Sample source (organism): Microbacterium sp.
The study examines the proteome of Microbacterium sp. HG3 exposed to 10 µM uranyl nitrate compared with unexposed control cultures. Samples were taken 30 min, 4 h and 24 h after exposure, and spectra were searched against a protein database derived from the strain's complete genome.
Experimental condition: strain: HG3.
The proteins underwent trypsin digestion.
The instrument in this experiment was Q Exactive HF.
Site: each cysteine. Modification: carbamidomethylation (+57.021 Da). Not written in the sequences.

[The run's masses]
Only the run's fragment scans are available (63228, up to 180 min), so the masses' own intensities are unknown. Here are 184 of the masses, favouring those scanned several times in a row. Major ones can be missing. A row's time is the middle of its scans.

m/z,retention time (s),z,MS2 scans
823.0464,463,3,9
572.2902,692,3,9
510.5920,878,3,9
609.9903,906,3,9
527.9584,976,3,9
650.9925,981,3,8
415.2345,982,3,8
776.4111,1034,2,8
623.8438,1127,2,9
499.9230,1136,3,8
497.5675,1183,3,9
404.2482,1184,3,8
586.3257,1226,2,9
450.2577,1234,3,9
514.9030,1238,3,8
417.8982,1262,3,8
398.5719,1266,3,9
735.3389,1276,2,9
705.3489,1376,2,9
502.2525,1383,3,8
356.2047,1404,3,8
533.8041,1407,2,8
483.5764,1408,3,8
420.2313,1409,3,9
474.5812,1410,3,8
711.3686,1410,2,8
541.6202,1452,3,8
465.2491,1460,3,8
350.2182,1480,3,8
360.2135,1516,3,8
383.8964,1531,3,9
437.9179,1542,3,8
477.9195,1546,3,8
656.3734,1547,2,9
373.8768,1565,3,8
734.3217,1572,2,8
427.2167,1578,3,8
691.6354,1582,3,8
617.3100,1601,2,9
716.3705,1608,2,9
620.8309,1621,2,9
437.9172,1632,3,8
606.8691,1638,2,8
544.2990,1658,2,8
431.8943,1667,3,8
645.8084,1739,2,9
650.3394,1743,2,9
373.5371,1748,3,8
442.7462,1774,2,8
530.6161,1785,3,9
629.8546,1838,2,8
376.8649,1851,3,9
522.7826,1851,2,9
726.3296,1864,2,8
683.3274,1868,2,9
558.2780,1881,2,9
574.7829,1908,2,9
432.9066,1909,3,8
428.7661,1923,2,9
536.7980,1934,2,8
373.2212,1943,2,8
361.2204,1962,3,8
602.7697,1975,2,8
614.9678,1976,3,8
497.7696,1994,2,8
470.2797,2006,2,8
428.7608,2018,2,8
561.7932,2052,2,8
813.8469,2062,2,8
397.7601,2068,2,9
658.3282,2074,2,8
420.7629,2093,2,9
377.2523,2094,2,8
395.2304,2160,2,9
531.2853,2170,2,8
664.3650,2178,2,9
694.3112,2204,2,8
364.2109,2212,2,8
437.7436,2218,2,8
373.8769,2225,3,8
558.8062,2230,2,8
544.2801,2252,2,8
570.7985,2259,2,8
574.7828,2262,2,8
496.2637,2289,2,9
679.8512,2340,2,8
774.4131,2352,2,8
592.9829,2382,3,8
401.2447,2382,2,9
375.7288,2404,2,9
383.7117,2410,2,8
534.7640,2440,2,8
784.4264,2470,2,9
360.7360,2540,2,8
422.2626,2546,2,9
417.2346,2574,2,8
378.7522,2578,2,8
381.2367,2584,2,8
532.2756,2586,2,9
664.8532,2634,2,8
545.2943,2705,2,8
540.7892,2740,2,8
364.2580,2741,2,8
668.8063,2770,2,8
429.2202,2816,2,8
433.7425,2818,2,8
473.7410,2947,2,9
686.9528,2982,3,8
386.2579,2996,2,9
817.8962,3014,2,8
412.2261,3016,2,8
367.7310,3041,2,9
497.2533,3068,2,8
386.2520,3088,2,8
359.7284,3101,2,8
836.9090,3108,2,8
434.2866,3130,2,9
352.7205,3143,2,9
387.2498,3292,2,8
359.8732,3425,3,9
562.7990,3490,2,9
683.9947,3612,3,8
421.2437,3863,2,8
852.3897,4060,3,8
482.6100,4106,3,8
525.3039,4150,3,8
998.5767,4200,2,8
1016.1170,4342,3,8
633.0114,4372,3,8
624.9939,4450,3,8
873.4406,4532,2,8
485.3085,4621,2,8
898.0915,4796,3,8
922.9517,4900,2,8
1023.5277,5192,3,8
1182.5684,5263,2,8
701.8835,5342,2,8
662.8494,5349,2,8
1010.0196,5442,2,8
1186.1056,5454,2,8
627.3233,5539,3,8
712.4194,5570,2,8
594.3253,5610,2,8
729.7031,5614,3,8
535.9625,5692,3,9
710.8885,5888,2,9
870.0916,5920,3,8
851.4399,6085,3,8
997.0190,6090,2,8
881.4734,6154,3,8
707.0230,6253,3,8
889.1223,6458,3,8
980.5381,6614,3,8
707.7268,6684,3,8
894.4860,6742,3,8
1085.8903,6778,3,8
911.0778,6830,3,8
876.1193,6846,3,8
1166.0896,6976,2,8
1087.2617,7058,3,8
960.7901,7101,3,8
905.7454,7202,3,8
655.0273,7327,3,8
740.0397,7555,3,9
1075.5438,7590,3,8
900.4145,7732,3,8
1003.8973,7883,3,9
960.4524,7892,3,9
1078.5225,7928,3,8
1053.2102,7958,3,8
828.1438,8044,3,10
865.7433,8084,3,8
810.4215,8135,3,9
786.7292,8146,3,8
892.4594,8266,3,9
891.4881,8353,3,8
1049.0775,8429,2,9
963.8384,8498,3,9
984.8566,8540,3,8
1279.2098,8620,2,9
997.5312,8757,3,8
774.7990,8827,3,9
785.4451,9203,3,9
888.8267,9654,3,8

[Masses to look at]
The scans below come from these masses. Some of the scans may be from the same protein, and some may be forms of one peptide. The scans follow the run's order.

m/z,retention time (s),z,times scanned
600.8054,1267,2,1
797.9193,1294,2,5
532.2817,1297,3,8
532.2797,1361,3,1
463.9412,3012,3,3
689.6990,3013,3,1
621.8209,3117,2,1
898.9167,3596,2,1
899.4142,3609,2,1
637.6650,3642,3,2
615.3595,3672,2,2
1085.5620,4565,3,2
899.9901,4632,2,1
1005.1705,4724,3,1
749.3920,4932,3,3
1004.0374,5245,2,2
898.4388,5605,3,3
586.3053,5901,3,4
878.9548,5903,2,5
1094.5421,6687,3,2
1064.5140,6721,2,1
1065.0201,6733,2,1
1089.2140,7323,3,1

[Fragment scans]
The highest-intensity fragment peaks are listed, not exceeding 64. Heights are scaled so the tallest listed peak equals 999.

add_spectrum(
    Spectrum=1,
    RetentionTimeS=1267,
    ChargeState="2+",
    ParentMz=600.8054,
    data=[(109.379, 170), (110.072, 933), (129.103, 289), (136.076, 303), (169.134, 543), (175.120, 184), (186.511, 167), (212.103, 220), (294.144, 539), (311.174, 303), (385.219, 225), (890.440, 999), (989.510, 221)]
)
Ion assignments:
385.219 y3
890.440 y8
989.510 y9
212.103 b2
311.174 b3
129.103 y1-H2O
294.144 b3-NH3
110.072 imm. H
Best match: NPVGSFDVHTK
Estimated probability: 90%

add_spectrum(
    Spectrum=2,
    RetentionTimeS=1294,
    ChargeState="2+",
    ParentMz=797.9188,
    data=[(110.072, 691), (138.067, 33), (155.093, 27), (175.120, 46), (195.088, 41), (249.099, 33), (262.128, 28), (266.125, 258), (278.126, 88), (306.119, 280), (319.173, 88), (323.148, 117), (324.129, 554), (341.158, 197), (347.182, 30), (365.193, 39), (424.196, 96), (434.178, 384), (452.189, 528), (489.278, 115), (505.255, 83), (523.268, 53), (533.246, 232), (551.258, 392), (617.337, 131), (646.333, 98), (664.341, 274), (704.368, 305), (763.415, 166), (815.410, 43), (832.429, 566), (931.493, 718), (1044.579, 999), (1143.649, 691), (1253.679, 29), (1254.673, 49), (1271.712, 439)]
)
Ion assignments:
175.120 y1
319.173 y3
489.278 y5
617.337 y7
704.368 y8
832.429 y9
931.493 y10
1044.579 y11
1143.649 y12
1271.712 y13
324.129 b3
452.189 b4
551.258 b5
664.341 b6
763.415 b7
1254.673 y13-NH3
306.119 b3-H2O
434.178 b4-H2O
533.246 b5-H2O
646.333 b6-H2O
424.196 a4
195.088 int GH
266.125 int HQ
323.148 int GHQ
365.193 int HQV
110.072 imm. H
Best match: EGHQVLVQSGAGLGSR
Estimated probability: 99%

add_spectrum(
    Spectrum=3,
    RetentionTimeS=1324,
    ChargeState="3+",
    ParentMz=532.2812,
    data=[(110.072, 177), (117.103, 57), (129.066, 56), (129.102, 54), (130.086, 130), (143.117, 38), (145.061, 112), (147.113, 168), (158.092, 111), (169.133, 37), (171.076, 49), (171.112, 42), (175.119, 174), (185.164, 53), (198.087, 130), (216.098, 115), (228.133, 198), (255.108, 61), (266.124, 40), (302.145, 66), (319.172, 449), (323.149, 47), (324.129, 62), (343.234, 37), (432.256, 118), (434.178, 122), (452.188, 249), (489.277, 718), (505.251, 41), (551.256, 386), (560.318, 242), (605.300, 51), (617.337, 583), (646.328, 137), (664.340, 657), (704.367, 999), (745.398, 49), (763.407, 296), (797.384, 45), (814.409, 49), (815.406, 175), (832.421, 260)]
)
The same neutral mass as scan 2, at another charge. Shared peaks include scan 2's b6, b7, y1, y3, y5, y7, y8 and y9.
Ion assignments:
175.119 y1
319.172 y3
432.256 y4
489.277 y5
560.318 y6
617.337 y7
704.367 y8
832.421 y9
324.129 b3
452.188 b4
551.256 b5
664.340 b6
763.407 b7
158.092 y1-NH3
302.145 y3-NH3
814.409 y9-H2O
815.406 y9-NH3
434.178 b4-H2O
646.328 b6-H2O
745.398 b7-H2O
129.066 int GA
143.117 int GL-CO
145.061 int SG
171.112 int GL
198.087 int QS-H2O
216.098 int QS
228.133 int QV
266.124 int HQ
110.072 imm. H
Best match: EGHQVLVQSGAGLGSR
Estimated probability: 99%

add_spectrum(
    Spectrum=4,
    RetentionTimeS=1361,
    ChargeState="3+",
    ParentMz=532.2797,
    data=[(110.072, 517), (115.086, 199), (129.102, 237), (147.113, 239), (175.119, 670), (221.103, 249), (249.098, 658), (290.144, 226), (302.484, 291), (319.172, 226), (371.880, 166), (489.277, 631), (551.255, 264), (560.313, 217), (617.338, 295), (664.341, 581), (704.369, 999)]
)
Same precursor as scan 3. Shared peaks include scan 3's b5, b6, y1, y3, y5, y6, y7 and y8.
Ion assignments:
175.119 y1
319.172 y3
489.277 y5
560.313 y6
617.338 y7
704.369 y8
551.255 b5
664.341 b6
110.072 imm. H
Best match: EGHQVLVQSGAGLGSR
Estimated probability: 99%

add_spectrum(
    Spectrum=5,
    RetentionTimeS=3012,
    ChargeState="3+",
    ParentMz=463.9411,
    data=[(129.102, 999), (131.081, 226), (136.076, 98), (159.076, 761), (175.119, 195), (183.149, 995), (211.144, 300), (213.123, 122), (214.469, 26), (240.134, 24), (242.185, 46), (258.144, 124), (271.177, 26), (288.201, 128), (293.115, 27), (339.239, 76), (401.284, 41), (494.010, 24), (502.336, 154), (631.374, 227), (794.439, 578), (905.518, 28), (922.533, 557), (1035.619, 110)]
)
Ion assignments:
175.119 y1
288.201 y2
401.284 y3
502.336 y4
631.374 y5
794.439 y6
922.533 y7
1035.619 y8
159.076 b2
258.144 b3
271.177 y2-NH3
905.518 y7-NH3
240.134 b3-H2O
131.081 a2
183.149 int PI-CO
211.144 int PI
242.185 int IK
339.239 int PIK
136.076 imm. Y
Best match: TGVPIKYETILR
Estimated probability: 99%

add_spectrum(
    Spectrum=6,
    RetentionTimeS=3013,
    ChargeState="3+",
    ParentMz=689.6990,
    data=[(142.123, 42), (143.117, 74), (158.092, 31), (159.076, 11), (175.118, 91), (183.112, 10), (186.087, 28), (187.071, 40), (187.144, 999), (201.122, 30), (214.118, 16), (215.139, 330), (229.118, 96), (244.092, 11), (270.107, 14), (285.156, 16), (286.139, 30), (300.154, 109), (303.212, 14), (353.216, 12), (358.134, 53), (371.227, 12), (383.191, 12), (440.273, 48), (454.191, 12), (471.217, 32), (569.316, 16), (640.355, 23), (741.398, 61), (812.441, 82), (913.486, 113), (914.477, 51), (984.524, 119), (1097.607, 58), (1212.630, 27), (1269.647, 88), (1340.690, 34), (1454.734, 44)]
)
Ion assignments:
175.118 y1
303.212 y2
440.273 y3
569.316 y4
640.355 y5
741.398 y6
812.441 y7
913.486 y8
984.524 y9
1097.607 y10
1212.630 y11
1269.647 y12
1340.690 y13
1454.734 y14
215.139 b2
158.092 y1-NH3
187.144 a2
159.076 int DA-CO
186.087 int NA
187.071 int DA
201.122 int ID-CO
214.118 int VN
229.118 int ID
244.092 int AGD
285.156 int AVN
286.139 int DAV
300.154 int IDA
358.134 int NAGD
Best match: TIIDAVNAGDLATATAEHKR
Estimated probability: 99%

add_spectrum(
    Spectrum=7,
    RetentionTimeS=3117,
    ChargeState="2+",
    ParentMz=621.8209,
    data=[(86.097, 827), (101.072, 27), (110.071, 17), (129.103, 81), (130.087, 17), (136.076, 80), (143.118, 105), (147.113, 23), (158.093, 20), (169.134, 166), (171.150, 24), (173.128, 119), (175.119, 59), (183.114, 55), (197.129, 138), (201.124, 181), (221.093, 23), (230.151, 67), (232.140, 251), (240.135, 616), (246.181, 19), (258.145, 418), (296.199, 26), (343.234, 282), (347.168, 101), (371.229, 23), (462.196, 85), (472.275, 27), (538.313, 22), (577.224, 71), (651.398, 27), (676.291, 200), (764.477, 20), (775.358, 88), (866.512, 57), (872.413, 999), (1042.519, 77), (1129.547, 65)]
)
Ion assignments:
175.119 y1
232.140 y2
347.168 y3
462.196 y4
577.224 y5
676.291 y6
775.358 y7
872.413 y8
1042.519 y10
1129.547 y11
201.124 b2
258.145 b3
371.229 b4
158.093 y1-NH3
183.114 b2-H2O
240.135 b3-H2O
173.128 a2
230.151 a3
343.234 a4
169.134 int PV-CO
197.129 int PV
296.199 int PVV
86.097 imm. L/I
Best match: ISGLPVVDDDGR
Estimated probability: 99%

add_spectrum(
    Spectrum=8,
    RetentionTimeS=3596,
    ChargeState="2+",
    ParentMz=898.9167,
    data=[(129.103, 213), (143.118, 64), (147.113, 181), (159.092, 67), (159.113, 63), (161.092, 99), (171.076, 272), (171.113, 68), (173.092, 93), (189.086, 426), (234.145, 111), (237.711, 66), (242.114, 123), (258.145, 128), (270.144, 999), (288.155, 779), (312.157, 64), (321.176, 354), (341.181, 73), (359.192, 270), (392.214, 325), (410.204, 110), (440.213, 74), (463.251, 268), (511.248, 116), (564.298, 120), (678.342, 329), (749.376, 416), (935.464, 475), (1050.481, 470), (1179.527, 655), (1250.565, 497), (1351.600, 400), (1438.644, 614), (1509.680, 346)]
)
Ion assignments:
147.113 y1
234.145 y2
321.176 y3
392.214 y4
463.251 y5
564.298 y6
678.342 y7
749.376 y8
935.464 y9
1050.481 y10
1179.527 y11
1250.565 y12
1351.600 y13
1438.644 y14
1509.680 y15
189.086 b2
288.155 b3
359.192 b4
129.103 y1-H2O
171.076 b2-H2O
270.144 b3-H2O
341.181 b4-H2O
161.092 a2
143.118 int VA-CO
171.113 int VA
173.092 int TA
258.145 int SVA
159.092 imm. W
Best match: TSVASTAEDWANTAASSK
Estimated probability: 99%

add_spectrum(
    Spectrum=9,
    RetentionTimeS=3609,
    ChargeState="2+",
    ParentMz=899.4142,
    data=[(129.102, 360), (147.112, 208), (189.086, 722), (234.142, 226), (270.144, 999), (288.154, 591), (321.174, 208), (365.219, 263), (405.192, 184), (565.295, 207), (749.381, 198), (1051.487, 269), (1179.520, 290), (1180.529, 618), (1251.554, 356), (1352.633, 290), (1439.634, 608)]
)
Ion assignments: -
Best match: none found

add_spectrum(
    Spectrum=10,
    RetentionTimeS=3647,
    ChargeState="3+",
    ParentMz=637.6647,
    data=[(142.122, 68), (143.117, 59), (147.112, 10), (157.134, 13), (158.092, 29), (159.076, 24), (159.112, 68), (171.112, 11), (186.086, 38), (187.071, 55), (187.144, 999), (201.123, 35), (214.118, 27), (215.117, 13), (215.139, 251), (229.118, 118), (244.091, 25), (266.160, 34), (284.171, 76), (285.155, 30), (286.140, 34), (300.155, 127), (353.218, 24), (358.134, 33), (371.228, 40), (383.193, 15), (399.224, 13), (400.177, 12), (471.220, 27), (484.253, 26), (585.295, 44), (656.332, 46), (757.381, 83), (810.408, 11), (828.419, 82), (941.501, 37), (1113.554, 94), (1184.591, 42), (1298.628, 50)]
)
Relative to scan 6, this peptide measures about 156.10 Da lighter. Recurring here: scan 6's b2. Moved by the same mass: scan 6's y2 to 147.112 (y1 here), y3 to 284.171 (y2 here), y5 to 484.253 (y4 here), y6 to 585.295 (y5 here), y7 to 656.332 (y6 here).
Ion assignments:
147.112 y1
284.171 y2
484.253 y4
585.295 y5
656.332 y6
757.381 y7
828.419 y8
941.501 y9
1113.554 y11
1184.591 y12
1298.628 y13
215.139 b2
266.160 y2-H2O
810.408 y8-H2O
187.144 a2
143.117 int AV-CO
158.092 int NA-CO
159.076 int DA-CO
171.112 int AV
186.086 int NA
187.071 int DA
201.123 int ID-CO
214.118 int VN
229.118 int ID
244.091 int AGD
285.155 int AVN
286.140 int DAV
300.155 int IDA
358.134 int NAGD
399.224 int IDAV
Best match: TIIDAVNAGDLATATAEHK
Estimated probability: 99%

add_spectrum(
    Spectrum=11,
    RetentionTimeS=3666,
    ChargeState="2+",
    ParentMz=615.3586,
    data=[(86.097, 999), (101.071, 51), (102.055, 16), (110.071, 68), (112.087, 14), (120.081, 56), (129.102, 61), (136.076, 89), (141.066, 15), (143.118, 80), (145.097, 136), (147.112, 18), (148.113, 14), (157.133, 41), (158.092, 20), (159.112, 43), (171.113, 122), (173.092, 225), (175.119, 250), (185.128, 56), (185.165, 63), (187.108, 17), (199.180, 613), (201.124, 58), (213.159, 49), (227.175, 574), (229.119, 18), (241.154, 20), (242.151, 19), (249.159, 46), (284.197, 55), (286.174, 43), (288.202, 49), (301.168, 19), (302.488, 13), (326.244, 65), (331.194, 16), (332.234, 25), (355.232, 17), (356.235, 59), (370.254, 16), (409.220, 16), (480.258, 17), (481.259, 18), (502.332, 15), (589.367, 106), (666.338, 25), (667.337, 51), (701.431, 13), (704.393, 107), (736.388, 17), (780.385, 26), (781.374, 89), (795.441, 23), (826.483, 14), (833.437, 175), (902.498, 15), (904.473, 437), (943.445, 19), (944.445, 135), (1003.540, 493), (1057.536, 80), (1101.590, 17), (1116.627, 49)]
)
Ion assignments:
175.119 y1
288.202 y2
502.332 y4
589.367 y5
704.393 y6
833.437 y7
904.473 y8
1003.540 y9
1116.627 y10
227.175 b2
326.244 b3
158.092 y1-NH3
199.180 a2
143.118 int VA-CO
171.113 int VA
185.165 int LV-CO
213.159 int LV
284.197 int LVA
86.097 imm. L/I
102.055 imm. E
112.087 imm. R-NH3
Best match: ILVAEDSTLLR
Estimated probability: 99%
Probably mixed in: TALYNWAYAR, 2+, precursor 614.81. Ions: b2 173.092, b3 286.174, y3 409.220, y4 480.258, y5 666.338, y7 943.445

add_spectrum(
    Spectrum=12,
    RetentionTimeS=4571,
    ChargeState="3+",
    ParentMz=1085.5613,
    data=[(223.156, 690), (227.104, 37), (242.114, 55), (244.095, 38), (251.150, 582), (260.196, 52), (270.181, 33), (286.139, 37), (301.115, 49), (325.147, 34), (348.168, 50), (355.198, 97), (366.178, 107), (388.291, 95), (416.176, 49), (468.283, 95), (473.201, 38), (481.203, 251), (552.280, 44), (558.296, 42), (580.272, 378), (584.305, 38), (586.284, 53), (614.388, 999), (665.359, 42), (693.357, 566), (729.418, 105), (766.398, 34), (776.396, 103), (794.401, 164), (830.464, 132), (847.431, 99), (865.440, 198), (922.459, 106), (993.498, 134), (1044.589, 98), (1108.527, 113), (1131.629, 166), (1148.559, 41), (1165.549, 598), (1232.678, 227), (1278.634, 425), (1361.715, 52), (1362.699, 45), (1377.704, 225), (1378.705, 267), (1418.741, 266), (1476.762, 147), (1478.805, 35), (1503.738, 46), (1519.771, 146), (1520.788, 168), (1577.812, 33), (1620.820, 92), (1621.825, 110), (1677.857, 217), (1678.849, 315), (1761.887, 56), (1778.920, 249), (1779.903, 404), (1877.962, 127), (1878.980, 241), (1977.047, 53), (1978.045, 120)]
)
Ion assignments:
260.196 y2
388.291 y3
614.388 y5
729.418 y6
830.464 y7
1044.589 y9
1131.629 y10
1232.678 y11
1361.715 y12
1418.741 y13
1519.771 y14
1620.820 y15
1677.857 y16
1778.920 y17
1877.962 y18
1977.047 y19
251.150 b2
366.178 b3
481.203 b4
580.272 b5
693.357 b6
794.401 b7
865.440 b8
922.459 b9
993.498 b10
1108.527 b11
1165.549 b12
1278.634 b13
1377.704 b14
1476.762 b15
1577.812 b16
1761.887 y17-NH3
348.168 b3-H2O
776.396 b7-H2O
847.431 b8-H2O
223.156 a2
552.280 a5
665.359 a6
227.104 int PE
244.095 int GAD
270.181 int GIV
286.139 int DGI
301.115 int GADG
355.198 int PEK
468.283 int PEKL
1378.705 b14 iso1
1621.825 y15 iso1
1678.849 y16 iso1
1878.980 y18 iso1
1978.045 y19 iso1
Best match: HIDDVITAGADGIVVTGTTGETSTLTDPEKLK
Estimated probability: 99%

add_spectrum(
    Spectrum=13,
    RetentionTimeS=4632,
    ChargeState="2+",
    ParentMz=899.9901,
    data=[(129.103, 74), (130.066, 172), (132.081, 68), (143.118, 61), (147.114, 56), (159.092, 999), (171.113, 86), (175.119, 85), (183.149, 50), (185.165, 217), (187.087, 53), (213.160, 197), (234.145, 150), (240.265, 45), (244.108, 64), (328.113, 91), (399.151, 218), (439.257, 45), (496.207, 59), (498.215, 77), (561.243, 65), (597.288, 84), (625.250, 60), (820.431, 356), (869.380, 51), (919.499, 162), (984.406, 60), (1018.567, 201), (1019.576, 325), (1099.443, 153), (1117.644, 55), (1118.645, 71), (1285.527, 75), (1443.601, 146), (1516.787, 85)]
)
Ion assignments:
175.119 y1
820.431 y7
919.499 y8
1018.567 y9
1117.644 y10
213.160 b2
185.165 a2
328.113 int PDD
399.151 int APDD
597.288 int PDDAVV
1118.645 y10 iso1
Best match: VIAPDDAVVVPFTAQTR
Estimated probability: 90%
Probably mixed in: VAWGTSVDDMIEM[Oxidation]DSK, 2+, precursor 900.39. Ions: y1 147.114, b2 171.113, y2 234.145, y4 496.207, y5 625.250, y8 984.406, y11 1285.527, y13 1443.601

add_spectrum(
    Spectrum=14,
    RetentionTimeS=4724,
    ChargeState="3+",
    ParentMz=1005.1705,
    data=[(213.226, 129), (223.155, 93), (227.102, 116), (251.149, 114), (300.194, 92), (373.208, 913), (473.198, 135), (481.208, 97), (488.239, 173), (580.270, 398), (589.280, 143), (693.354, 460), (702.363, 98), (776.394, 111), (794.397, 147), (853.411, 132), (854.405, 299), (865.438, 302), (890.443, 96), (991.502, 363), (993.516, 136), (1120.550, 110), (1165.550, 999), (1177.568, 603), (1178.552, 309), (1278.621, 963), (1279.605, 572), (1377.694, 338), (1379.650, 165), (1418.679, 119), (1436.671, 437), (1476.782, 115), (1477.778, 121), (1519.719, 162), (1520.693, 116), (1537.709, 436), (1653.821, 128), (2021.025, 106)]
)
Relative to scan 12, the neutral mass is about 241.17 Da lighter. Shared peaks include scan 12's b6, b7, b8, b10, b12, b13, b14 and b15. Moved by the same mass: that scan's y5 to 373.208 (y3 here), y6 to 488.239 (y4 here), y7 to 589.280 (y5 here), y10 to 890.443 (y8 here), y11 to 991.502 (y9 here).
Ion assignments:
373.208 y3
488.239 y4
589.280 y5
702.363 y6
890.443 y8
991.502 y9
1120.550 y10
1177.568 y11
1379.650 y13
1436.671 y14
1537.709 y15
2021.025 y20
251.149 b2
481.208 b4
580.270 b5
693.354 b6
794.397 b7
865.438 b8
993.516 b10
1165.550 b12
1278.621 b13
1377.694 b14
1476.782 b15
1418.679 y14-H2O
1519.719 y15-H2O
1520.693 y15-NH3
776.394 b7-H2O
223.155 a2
227.102 int PE
1477.778 b15 iso1
Best match: HIDDVITAGADGIVVTGTTGETSTLTDPEK
Estimated probability: 99%

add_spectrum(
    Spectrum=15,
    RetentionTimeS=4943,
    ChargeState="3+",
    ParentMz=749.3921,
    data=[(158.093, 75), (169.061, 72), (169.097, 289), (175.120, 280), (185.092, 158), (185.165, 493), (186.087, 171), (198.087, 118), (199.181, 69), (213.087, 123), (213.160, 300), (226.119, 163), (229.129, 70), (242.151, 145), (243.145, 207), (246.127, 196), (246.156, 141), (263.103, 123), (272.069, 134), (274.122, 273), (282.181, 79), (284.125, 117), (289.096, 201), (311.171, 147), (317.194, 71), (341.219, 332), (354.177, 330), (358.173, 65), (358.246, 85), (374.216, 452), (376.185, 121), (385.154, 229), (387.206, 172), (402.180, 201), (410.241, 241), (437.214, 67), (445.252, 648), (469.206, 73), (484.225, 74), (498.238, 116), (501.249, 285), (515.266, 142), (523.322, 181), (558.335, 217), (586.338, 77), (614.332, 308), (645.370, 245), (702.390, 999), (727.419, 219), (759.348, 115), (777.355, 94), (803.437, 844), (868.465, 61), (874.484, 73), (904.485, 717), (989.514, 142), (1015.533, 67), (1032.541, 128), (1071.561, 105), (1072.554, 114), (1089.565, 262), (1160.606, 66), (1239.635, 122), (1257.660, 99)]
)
Ion assignments:
175.120 y1
246.156 y2
317.194 y3
374.216 y4
445.252 y5
558.335 y6
645.370 y7
702.390 y8
803.437 y9
904.485 y10
1032.541 y11
1089.565 y12
1160.606 y13
1257.660 y14
213.160 b2
341.219 b3
501.249 b4
614.332 b5
727.419 b6
874.484 b7
989.514 b8
158.093 y1-NH3
229.129 y2-NH3
1071.561 y12-H2O
1239.635 y14-H2O
484.225 b4-NH3
185.165 a2
586.338 a5
169.097 int PA
185.092 int DP-CO
186.087 int GQ
213.087 int DP
226.119 int PAG
242.151 int IQ
246.127 int CI-CO
263.103 int FD
274.122 int CI
284.125 int DPA
289.096 int QC
354.177 int PAGQ
358.173 int AGQT
376.185 int IFD
387.206 int CII
402.180 int IQC
515.266 int IQCI
Best match: VIQCIIFDPAGQTTGSLAGAAR
Estimated probability: 99%

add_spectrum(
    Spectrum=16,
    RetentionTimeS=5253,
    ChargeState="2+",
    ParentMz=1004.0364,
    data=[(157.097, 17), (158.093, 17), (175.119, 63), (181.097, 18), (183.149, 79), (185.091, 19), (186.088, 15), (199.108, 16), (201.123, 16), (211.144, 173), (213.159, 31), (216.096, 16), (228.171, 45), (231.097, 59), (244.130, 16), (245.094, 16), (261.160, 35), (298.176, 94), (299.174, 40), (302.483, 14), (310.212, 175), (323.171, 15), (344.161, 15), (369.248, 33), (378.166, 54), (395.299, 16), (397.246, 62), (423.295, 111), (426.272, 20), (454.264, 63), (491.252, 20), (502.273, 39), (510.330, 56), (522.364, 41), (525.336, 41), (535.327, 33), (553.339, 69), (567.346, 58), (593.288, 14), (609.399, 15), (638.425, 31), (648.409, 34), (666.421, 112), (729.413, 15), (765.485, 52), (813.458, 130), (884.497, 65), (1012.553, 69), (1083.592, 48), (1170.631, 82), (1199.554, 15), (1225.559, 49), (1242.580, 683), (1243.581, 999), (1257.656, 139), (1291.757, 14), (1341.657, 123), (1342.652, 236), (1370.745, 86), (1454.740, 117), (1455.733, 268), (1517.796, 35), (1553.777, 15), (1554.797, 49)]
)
Ion assignments:
175.119 y1
1242.580 y11
1341.657 y12
1454.740 y13
1553.777 y14
157.097 b2
244.130 b3
454.264 b5
553.339 b6
666.421 b7
765.485 b8
158.093 y1-NH3
1225.559 y11-NH3
323.171 b4-H2O
535.327 b6-H2O
648.409 b7-H2O
426.272 a5
638.425 a7
298.176 int SPL
310.212 int PLV
397.246 int VSPL
423.295 int PLVL
522.364 int PLVLV
1243.581 y11 iso1
Best match: GVSPLVLVPTYTMSTSQAR
Estimated probability: 90%

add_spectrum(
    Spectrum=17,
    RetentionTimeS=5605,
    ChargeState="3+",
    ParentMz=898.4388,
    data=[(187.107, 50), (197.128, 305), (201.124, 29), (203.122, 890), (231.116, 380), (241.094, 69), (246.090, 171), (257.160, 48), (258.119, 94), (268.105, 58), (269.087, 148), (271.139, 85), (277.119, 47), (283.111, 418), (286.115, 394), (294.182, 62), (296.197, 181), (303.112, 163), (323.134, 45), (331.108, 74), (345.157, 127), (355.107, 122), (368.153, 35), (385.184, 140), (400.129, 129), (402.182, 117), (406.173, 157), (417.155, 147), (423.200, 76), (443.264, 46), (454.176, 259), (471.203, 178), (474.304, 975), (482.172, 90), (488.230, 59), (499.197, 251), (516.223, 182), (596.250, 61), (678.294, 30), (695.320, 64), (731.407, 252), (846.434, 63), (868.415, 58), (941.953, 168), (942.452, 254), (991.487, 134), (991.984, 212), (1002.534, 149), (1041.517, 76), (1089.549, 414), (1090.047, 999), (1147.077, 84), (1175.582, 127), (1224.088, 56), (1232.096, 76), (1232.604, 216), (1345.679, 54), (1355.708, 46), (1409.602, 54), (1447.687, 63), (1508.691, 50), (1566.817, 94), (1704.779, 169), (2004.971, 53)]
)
Ion assignments:
474.304 y4
731.407 y7
846.434 y8
1002.534 y9
1345.679 y12
868.415 y15++
941.953 y16++
991.487 y17++
1089.549 y19++
1232.096 y22++
231.116 b2
345.157 b3
402.182 b4
516.223 b5
257.160 y2-NH3
499.197 b5-NH3
596.250 b6-NH3
695.320 b7-NH3
203.122 a2
488.230 a5
197.128 int PV
201.124 int SL
246.090 int MN
286.115 int NGN
296.197 int PVV
303.112 int MNG
417.155 int MNGN
423.200 int FFQ
443.264 int PVVF
942.452 y16++ iso1
991.984 y17++ iso1
1090.047 y19++ iso1
1232.604 y22++ iso1
Best match: VMNGNPVVFFQDVEDRDAADSLVR
Estimated probability: 99%

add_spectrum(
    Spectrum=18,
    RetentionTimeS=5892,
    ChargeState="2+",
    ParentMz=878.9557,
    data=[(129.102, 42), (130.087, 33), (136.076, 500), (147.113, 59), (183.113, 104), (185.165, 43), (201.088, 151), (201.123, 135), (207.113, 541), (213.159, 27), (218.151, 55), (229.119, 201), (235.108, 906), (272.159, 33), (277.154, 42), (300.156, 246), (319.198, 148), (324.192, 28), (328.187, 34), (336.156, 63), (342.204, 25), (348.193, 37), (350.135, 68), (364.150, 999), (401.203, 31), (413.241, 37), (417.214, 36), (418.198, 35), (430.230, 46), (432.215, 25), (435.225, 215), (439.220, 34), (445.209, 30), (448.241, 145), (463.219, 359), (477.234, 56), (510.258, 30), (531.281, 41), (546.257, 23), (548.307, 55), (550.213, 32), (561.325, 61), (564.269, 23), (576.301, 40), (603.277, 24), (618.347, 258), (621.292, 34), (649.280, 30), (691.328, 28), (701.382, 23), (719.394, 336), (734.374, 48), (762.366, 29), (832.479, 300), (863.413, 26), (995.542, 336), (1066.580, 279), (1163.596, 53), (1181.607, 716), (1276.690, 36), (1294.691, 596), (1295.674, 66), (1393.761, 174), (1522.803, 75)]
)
Ion assignments:
147.113 y1
218.151 y2
319.198 y3
448.241 y4
561.325 y5
618.347 y6
719.394 y7
832.479 y8
995.542 y9
1066.580 y10
1181.607 y11
1294.691 y12
1393.761 y13
1522.803 y14
235.108 b2
364.150 b3
463.219 b4
576.301 b5
691.328 b6
762.366 b7
129.102 y1-H2O
130.087 y1-NH3
201.123 y2-NH3
430.230 y4-H2O
701.382 y7-H2O
1163.596 y11-H2O
1276.690 y12-H2O
445.209 b4-H2O
207.113 a2
336.156 a3
435.225 a4
548.307 a5
734.374 a7
185.165 int VI-CO
201.088 int AE
213.159 int VI
229.119 int EV
272.159 int LTG
277.154 int YL
300.156 int AEV
324.192 int EVI-H2O
328.187 int VID
342.204 int EVI
348.193 int AYL
350.135 int DAY
401.203 int TGLE
413.241 int AEVI
136.076 imm. Y
Best match: YAEVIDAYLTGLETAK
Estimated probability: 99%

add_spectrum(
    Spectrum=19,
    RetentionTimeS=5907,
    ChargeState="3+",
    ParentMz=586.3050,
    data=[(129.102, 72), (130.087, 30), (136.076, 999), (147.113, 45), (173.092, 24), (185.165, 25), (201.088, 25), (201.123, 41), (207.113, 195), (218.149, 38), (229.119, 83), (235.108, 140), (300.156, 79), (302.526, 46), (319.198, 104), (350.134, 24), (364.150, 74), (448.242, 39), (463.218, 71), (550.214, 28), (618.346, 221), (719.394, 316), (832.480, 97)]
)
Same neutral mass as scan 18, at another charge and at about the same time. Shared peaks include scan 18's b4, y1, y2, y3, y4, y6, y7 and y8.
Ion assignments:
147.113 y1
218.149 y2
319.198 y3
448.242 y4
618.346 y6
719.394 y7
832.480 y8
235.108 b2
364.150 b3
463.218 b4
129.102 y1-H2O
130.087 y1-NH3
201.123 y2-NH3
207.113 a2
173.092 int TA
201.088 int AE
229.119 int EV
300.156 int AEV
350.134 int DAY
136.076 imm. Y
Best match: YAEVIDAYLTGLETAK
Estimated probability: 99%

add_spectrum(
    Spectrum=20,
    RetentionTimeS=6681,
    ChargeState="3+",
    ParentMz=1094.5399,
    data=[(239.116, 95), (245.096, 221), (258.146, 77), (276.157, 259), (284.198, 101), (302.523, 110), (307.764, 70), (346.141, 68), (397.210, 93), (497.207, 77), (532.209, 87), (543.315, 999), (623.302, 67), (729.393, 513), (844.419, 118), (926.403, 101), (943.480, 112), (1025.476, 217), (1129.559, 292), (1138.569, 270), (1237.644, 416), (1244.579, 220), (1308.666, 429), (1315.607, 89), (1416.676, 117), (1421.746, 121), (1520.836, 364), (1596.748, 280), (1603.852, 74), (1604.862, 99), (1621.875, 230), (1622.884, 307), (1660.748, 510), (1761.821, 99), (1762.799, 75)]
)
Ion assignments:
276.157 y2
543.315 y5
729.393 y6
844.419 y7
943.480 y8
1129.559 y10
1244.579 y11
1315.607 y12
1416.676 y13
1660.748 y15
1761.821 y16
239.116 b2
497.207 b5
926.403 b9
1025.476 b10
1138.569 b11
1237.644 b12
1308.666 b13
1421.746 b14
1520.836 b15
1621.875 b16
258.146 y2-H2O
1596.748 y15-CH4SO
1603.852 b16-H2O
1604.862 b16-NH3
245.096 int PM[Oxidation]
284.198 int LVA
346.141 int TPM[Oxidation]
397.210 int PAVE
532.209 int PM[Oxidation]TAD
1622.884 b16 iso1
Best match: THSGNPFGQVLVALVTPM[Oxidation]TADGEVDWPAVEK
Estimated probability: 99%

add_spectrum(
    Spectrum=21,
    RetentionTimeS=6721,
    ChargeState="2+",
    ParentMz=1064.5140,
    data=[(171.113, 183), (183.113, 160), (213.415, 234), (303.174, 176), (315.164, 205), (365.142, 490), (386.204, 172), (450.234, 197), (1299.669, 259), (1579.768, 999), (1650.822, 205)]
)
Ion assignments:
1579.768 y14
1650.822 y15
365.142 b3
315.164 int SNL
386.204 int SNLA
Best match: YSNLAPTGYTSSIIEHIFD
Estimated probability: 60%

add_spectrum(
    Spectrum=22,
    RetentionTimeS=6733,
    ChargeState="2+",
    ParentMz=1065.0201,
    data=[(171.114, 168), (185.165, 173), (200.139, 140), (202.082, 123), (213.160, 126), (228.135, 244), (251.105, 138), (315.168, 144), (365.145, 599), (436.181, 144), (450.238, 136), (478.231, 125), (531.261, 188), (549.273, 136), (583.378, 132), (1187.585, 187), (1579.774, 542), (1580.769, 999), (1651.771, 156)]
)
Ion assignments:
531.261 y4
1579.774 y14
251.105 b2
365.145 b3
478.231 b4
549.273 b5
1580.769 b15-NH3
450.238 a4
200.139 int NL-CO
202.082 int SN
228.135 int NL
315.168 int SNL
Best match: YSNLAPTGYTSSIIEHIFD isolated at M+1
Estimated probability: 90%

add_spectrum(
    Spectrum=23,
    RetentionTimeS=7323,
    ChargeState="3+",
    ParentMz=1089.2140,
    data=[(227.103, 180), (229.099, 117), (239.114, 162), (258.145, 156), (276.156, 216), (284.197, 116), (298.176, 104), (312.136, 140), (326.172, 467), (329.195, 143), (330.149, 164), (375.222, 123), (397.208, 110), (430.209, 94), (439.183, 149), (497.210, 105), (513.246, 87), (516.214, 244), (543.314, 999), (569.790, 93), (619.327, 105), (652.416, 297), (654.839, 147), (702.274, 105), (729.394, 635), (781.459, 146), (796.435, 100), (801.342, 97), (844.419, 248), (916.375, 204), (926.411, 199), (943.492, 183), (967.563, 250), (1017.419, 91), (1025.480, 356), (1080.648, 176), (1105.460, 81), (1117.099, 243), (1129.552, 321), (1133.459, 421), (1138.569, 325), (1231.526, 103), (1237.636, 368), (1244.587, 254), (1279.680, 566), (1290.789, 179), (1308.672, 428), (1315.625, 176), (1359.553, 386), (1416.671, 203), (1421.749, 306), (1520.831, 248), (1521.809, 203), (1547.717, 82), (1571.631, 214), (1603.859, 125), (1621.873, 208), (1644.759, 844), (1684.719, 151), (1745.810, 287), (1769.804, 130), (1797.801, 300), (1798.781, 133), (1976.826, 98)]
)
Compared with scan 20, this peptide measures about 15.98 Da lighter. The peaks in common include that scan's y5, y6, y7, y8, y10, y11, y12 and y13. Shifted by that mass: that scan's y15 to 1644.759, y16 to 1745.810.
Ion assignments:
276.156 y2
375.222 y3
543.314 y5
729.394 y6
844.419 y7
943.492 y8
1129.552 y10
1244.587 y11
1315.625 y12
1416.671 y13
1547.717 y14
1644.759 y15
1745.810 y16
239.114 b2
497.210 b5
926.411 b9
1025.480 b10
513.246 b10++
1138.569 b11
569.790 b11++
1237.636 b12
619.327 b12++
1308.672 b13
654.839 b13++
1421.749 b14
1520.831 b15
1621.873 b16
258.145 y2-H2O
1603.859 b16-H2O
229.099 int PM
284.197 int LVA
298.176 int VTP
312.136 int TPM-H2O
330.149 int TPM
397.208 int PAVE
430.209 int PFGQ
516.214 int PMTAD
Best match: THSGNPFGQVLVALVTPMTADGEVDWPAVEK
Estimated probability: 99%

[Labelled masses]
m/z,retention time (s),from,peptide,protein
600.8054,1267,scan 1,NPVGSFDVHTK,-
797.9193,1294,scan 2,EGHQVLVQSGAGLGSR,-
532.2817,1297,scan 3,EGHQVLVQSGAGLGSR,-
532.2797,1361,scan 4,EGHQVLVQSGAGLGSR,-
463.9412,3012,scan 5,TGVPIKYETILR,dapA
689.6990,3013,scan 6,TIIDAVNAGDLATATAEHKR,dapA
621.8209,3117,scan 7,ISGLPVVDDDGR,-
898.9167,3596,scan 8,TSVASTAEDWANTAASSK,-
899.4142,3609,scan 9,unknown,-
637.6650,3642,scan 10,TIIDAVNAGDLATATAEHK,dapA
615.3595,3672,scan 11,ILVAEDSTLLR,-
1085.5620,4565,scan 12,HIDDVITAGADGIVVTGTTGETSTLTDPEKLK,dapA
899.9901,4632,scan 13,VIAPDDAVVVPFTAQTR,-
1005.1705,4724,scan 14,HIDDVITAGADGIVVTGTTGETSTLTDPEK,dapA
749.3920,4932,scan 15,VIQCIIFDPAGQTTGSLAGAAR,-
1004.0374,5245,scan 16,GVSPLVLVPTYTMSTSQAR,-
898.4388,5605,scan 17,VMNGNPVVFFQDVEDRDAADSLVR,-
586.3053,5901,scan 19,YAEVIDAYLTGLETAK,-
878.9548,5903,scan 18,YAEVIDAYLTGLETAK,-
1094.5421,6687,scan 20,THSGNPFGQVLVALVTPM[Oxidation]TADGEVDWPAVEK,dapA
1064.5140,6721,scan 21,YSNLAPTGYTSSIIEHIFD (uncertain),-
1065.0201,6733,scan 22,YSNLAPTGYTSSIIEHIFD isolated at M+1,-
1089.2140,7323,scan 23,THSGNPFGQVLVALVTPMTADGEVDWPAVEK,dapA

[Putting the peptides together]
- Scans 5, 6, 10, 12, 14, 20 and 23: 6 peptides of 4-hydroxy-tetrahydrodipicolinate synthase (dapA, A0ACD4B237, Microbacterium maritypicum). These scans cover residues 2-64, 145-156 and 220-239 of its 325 residues.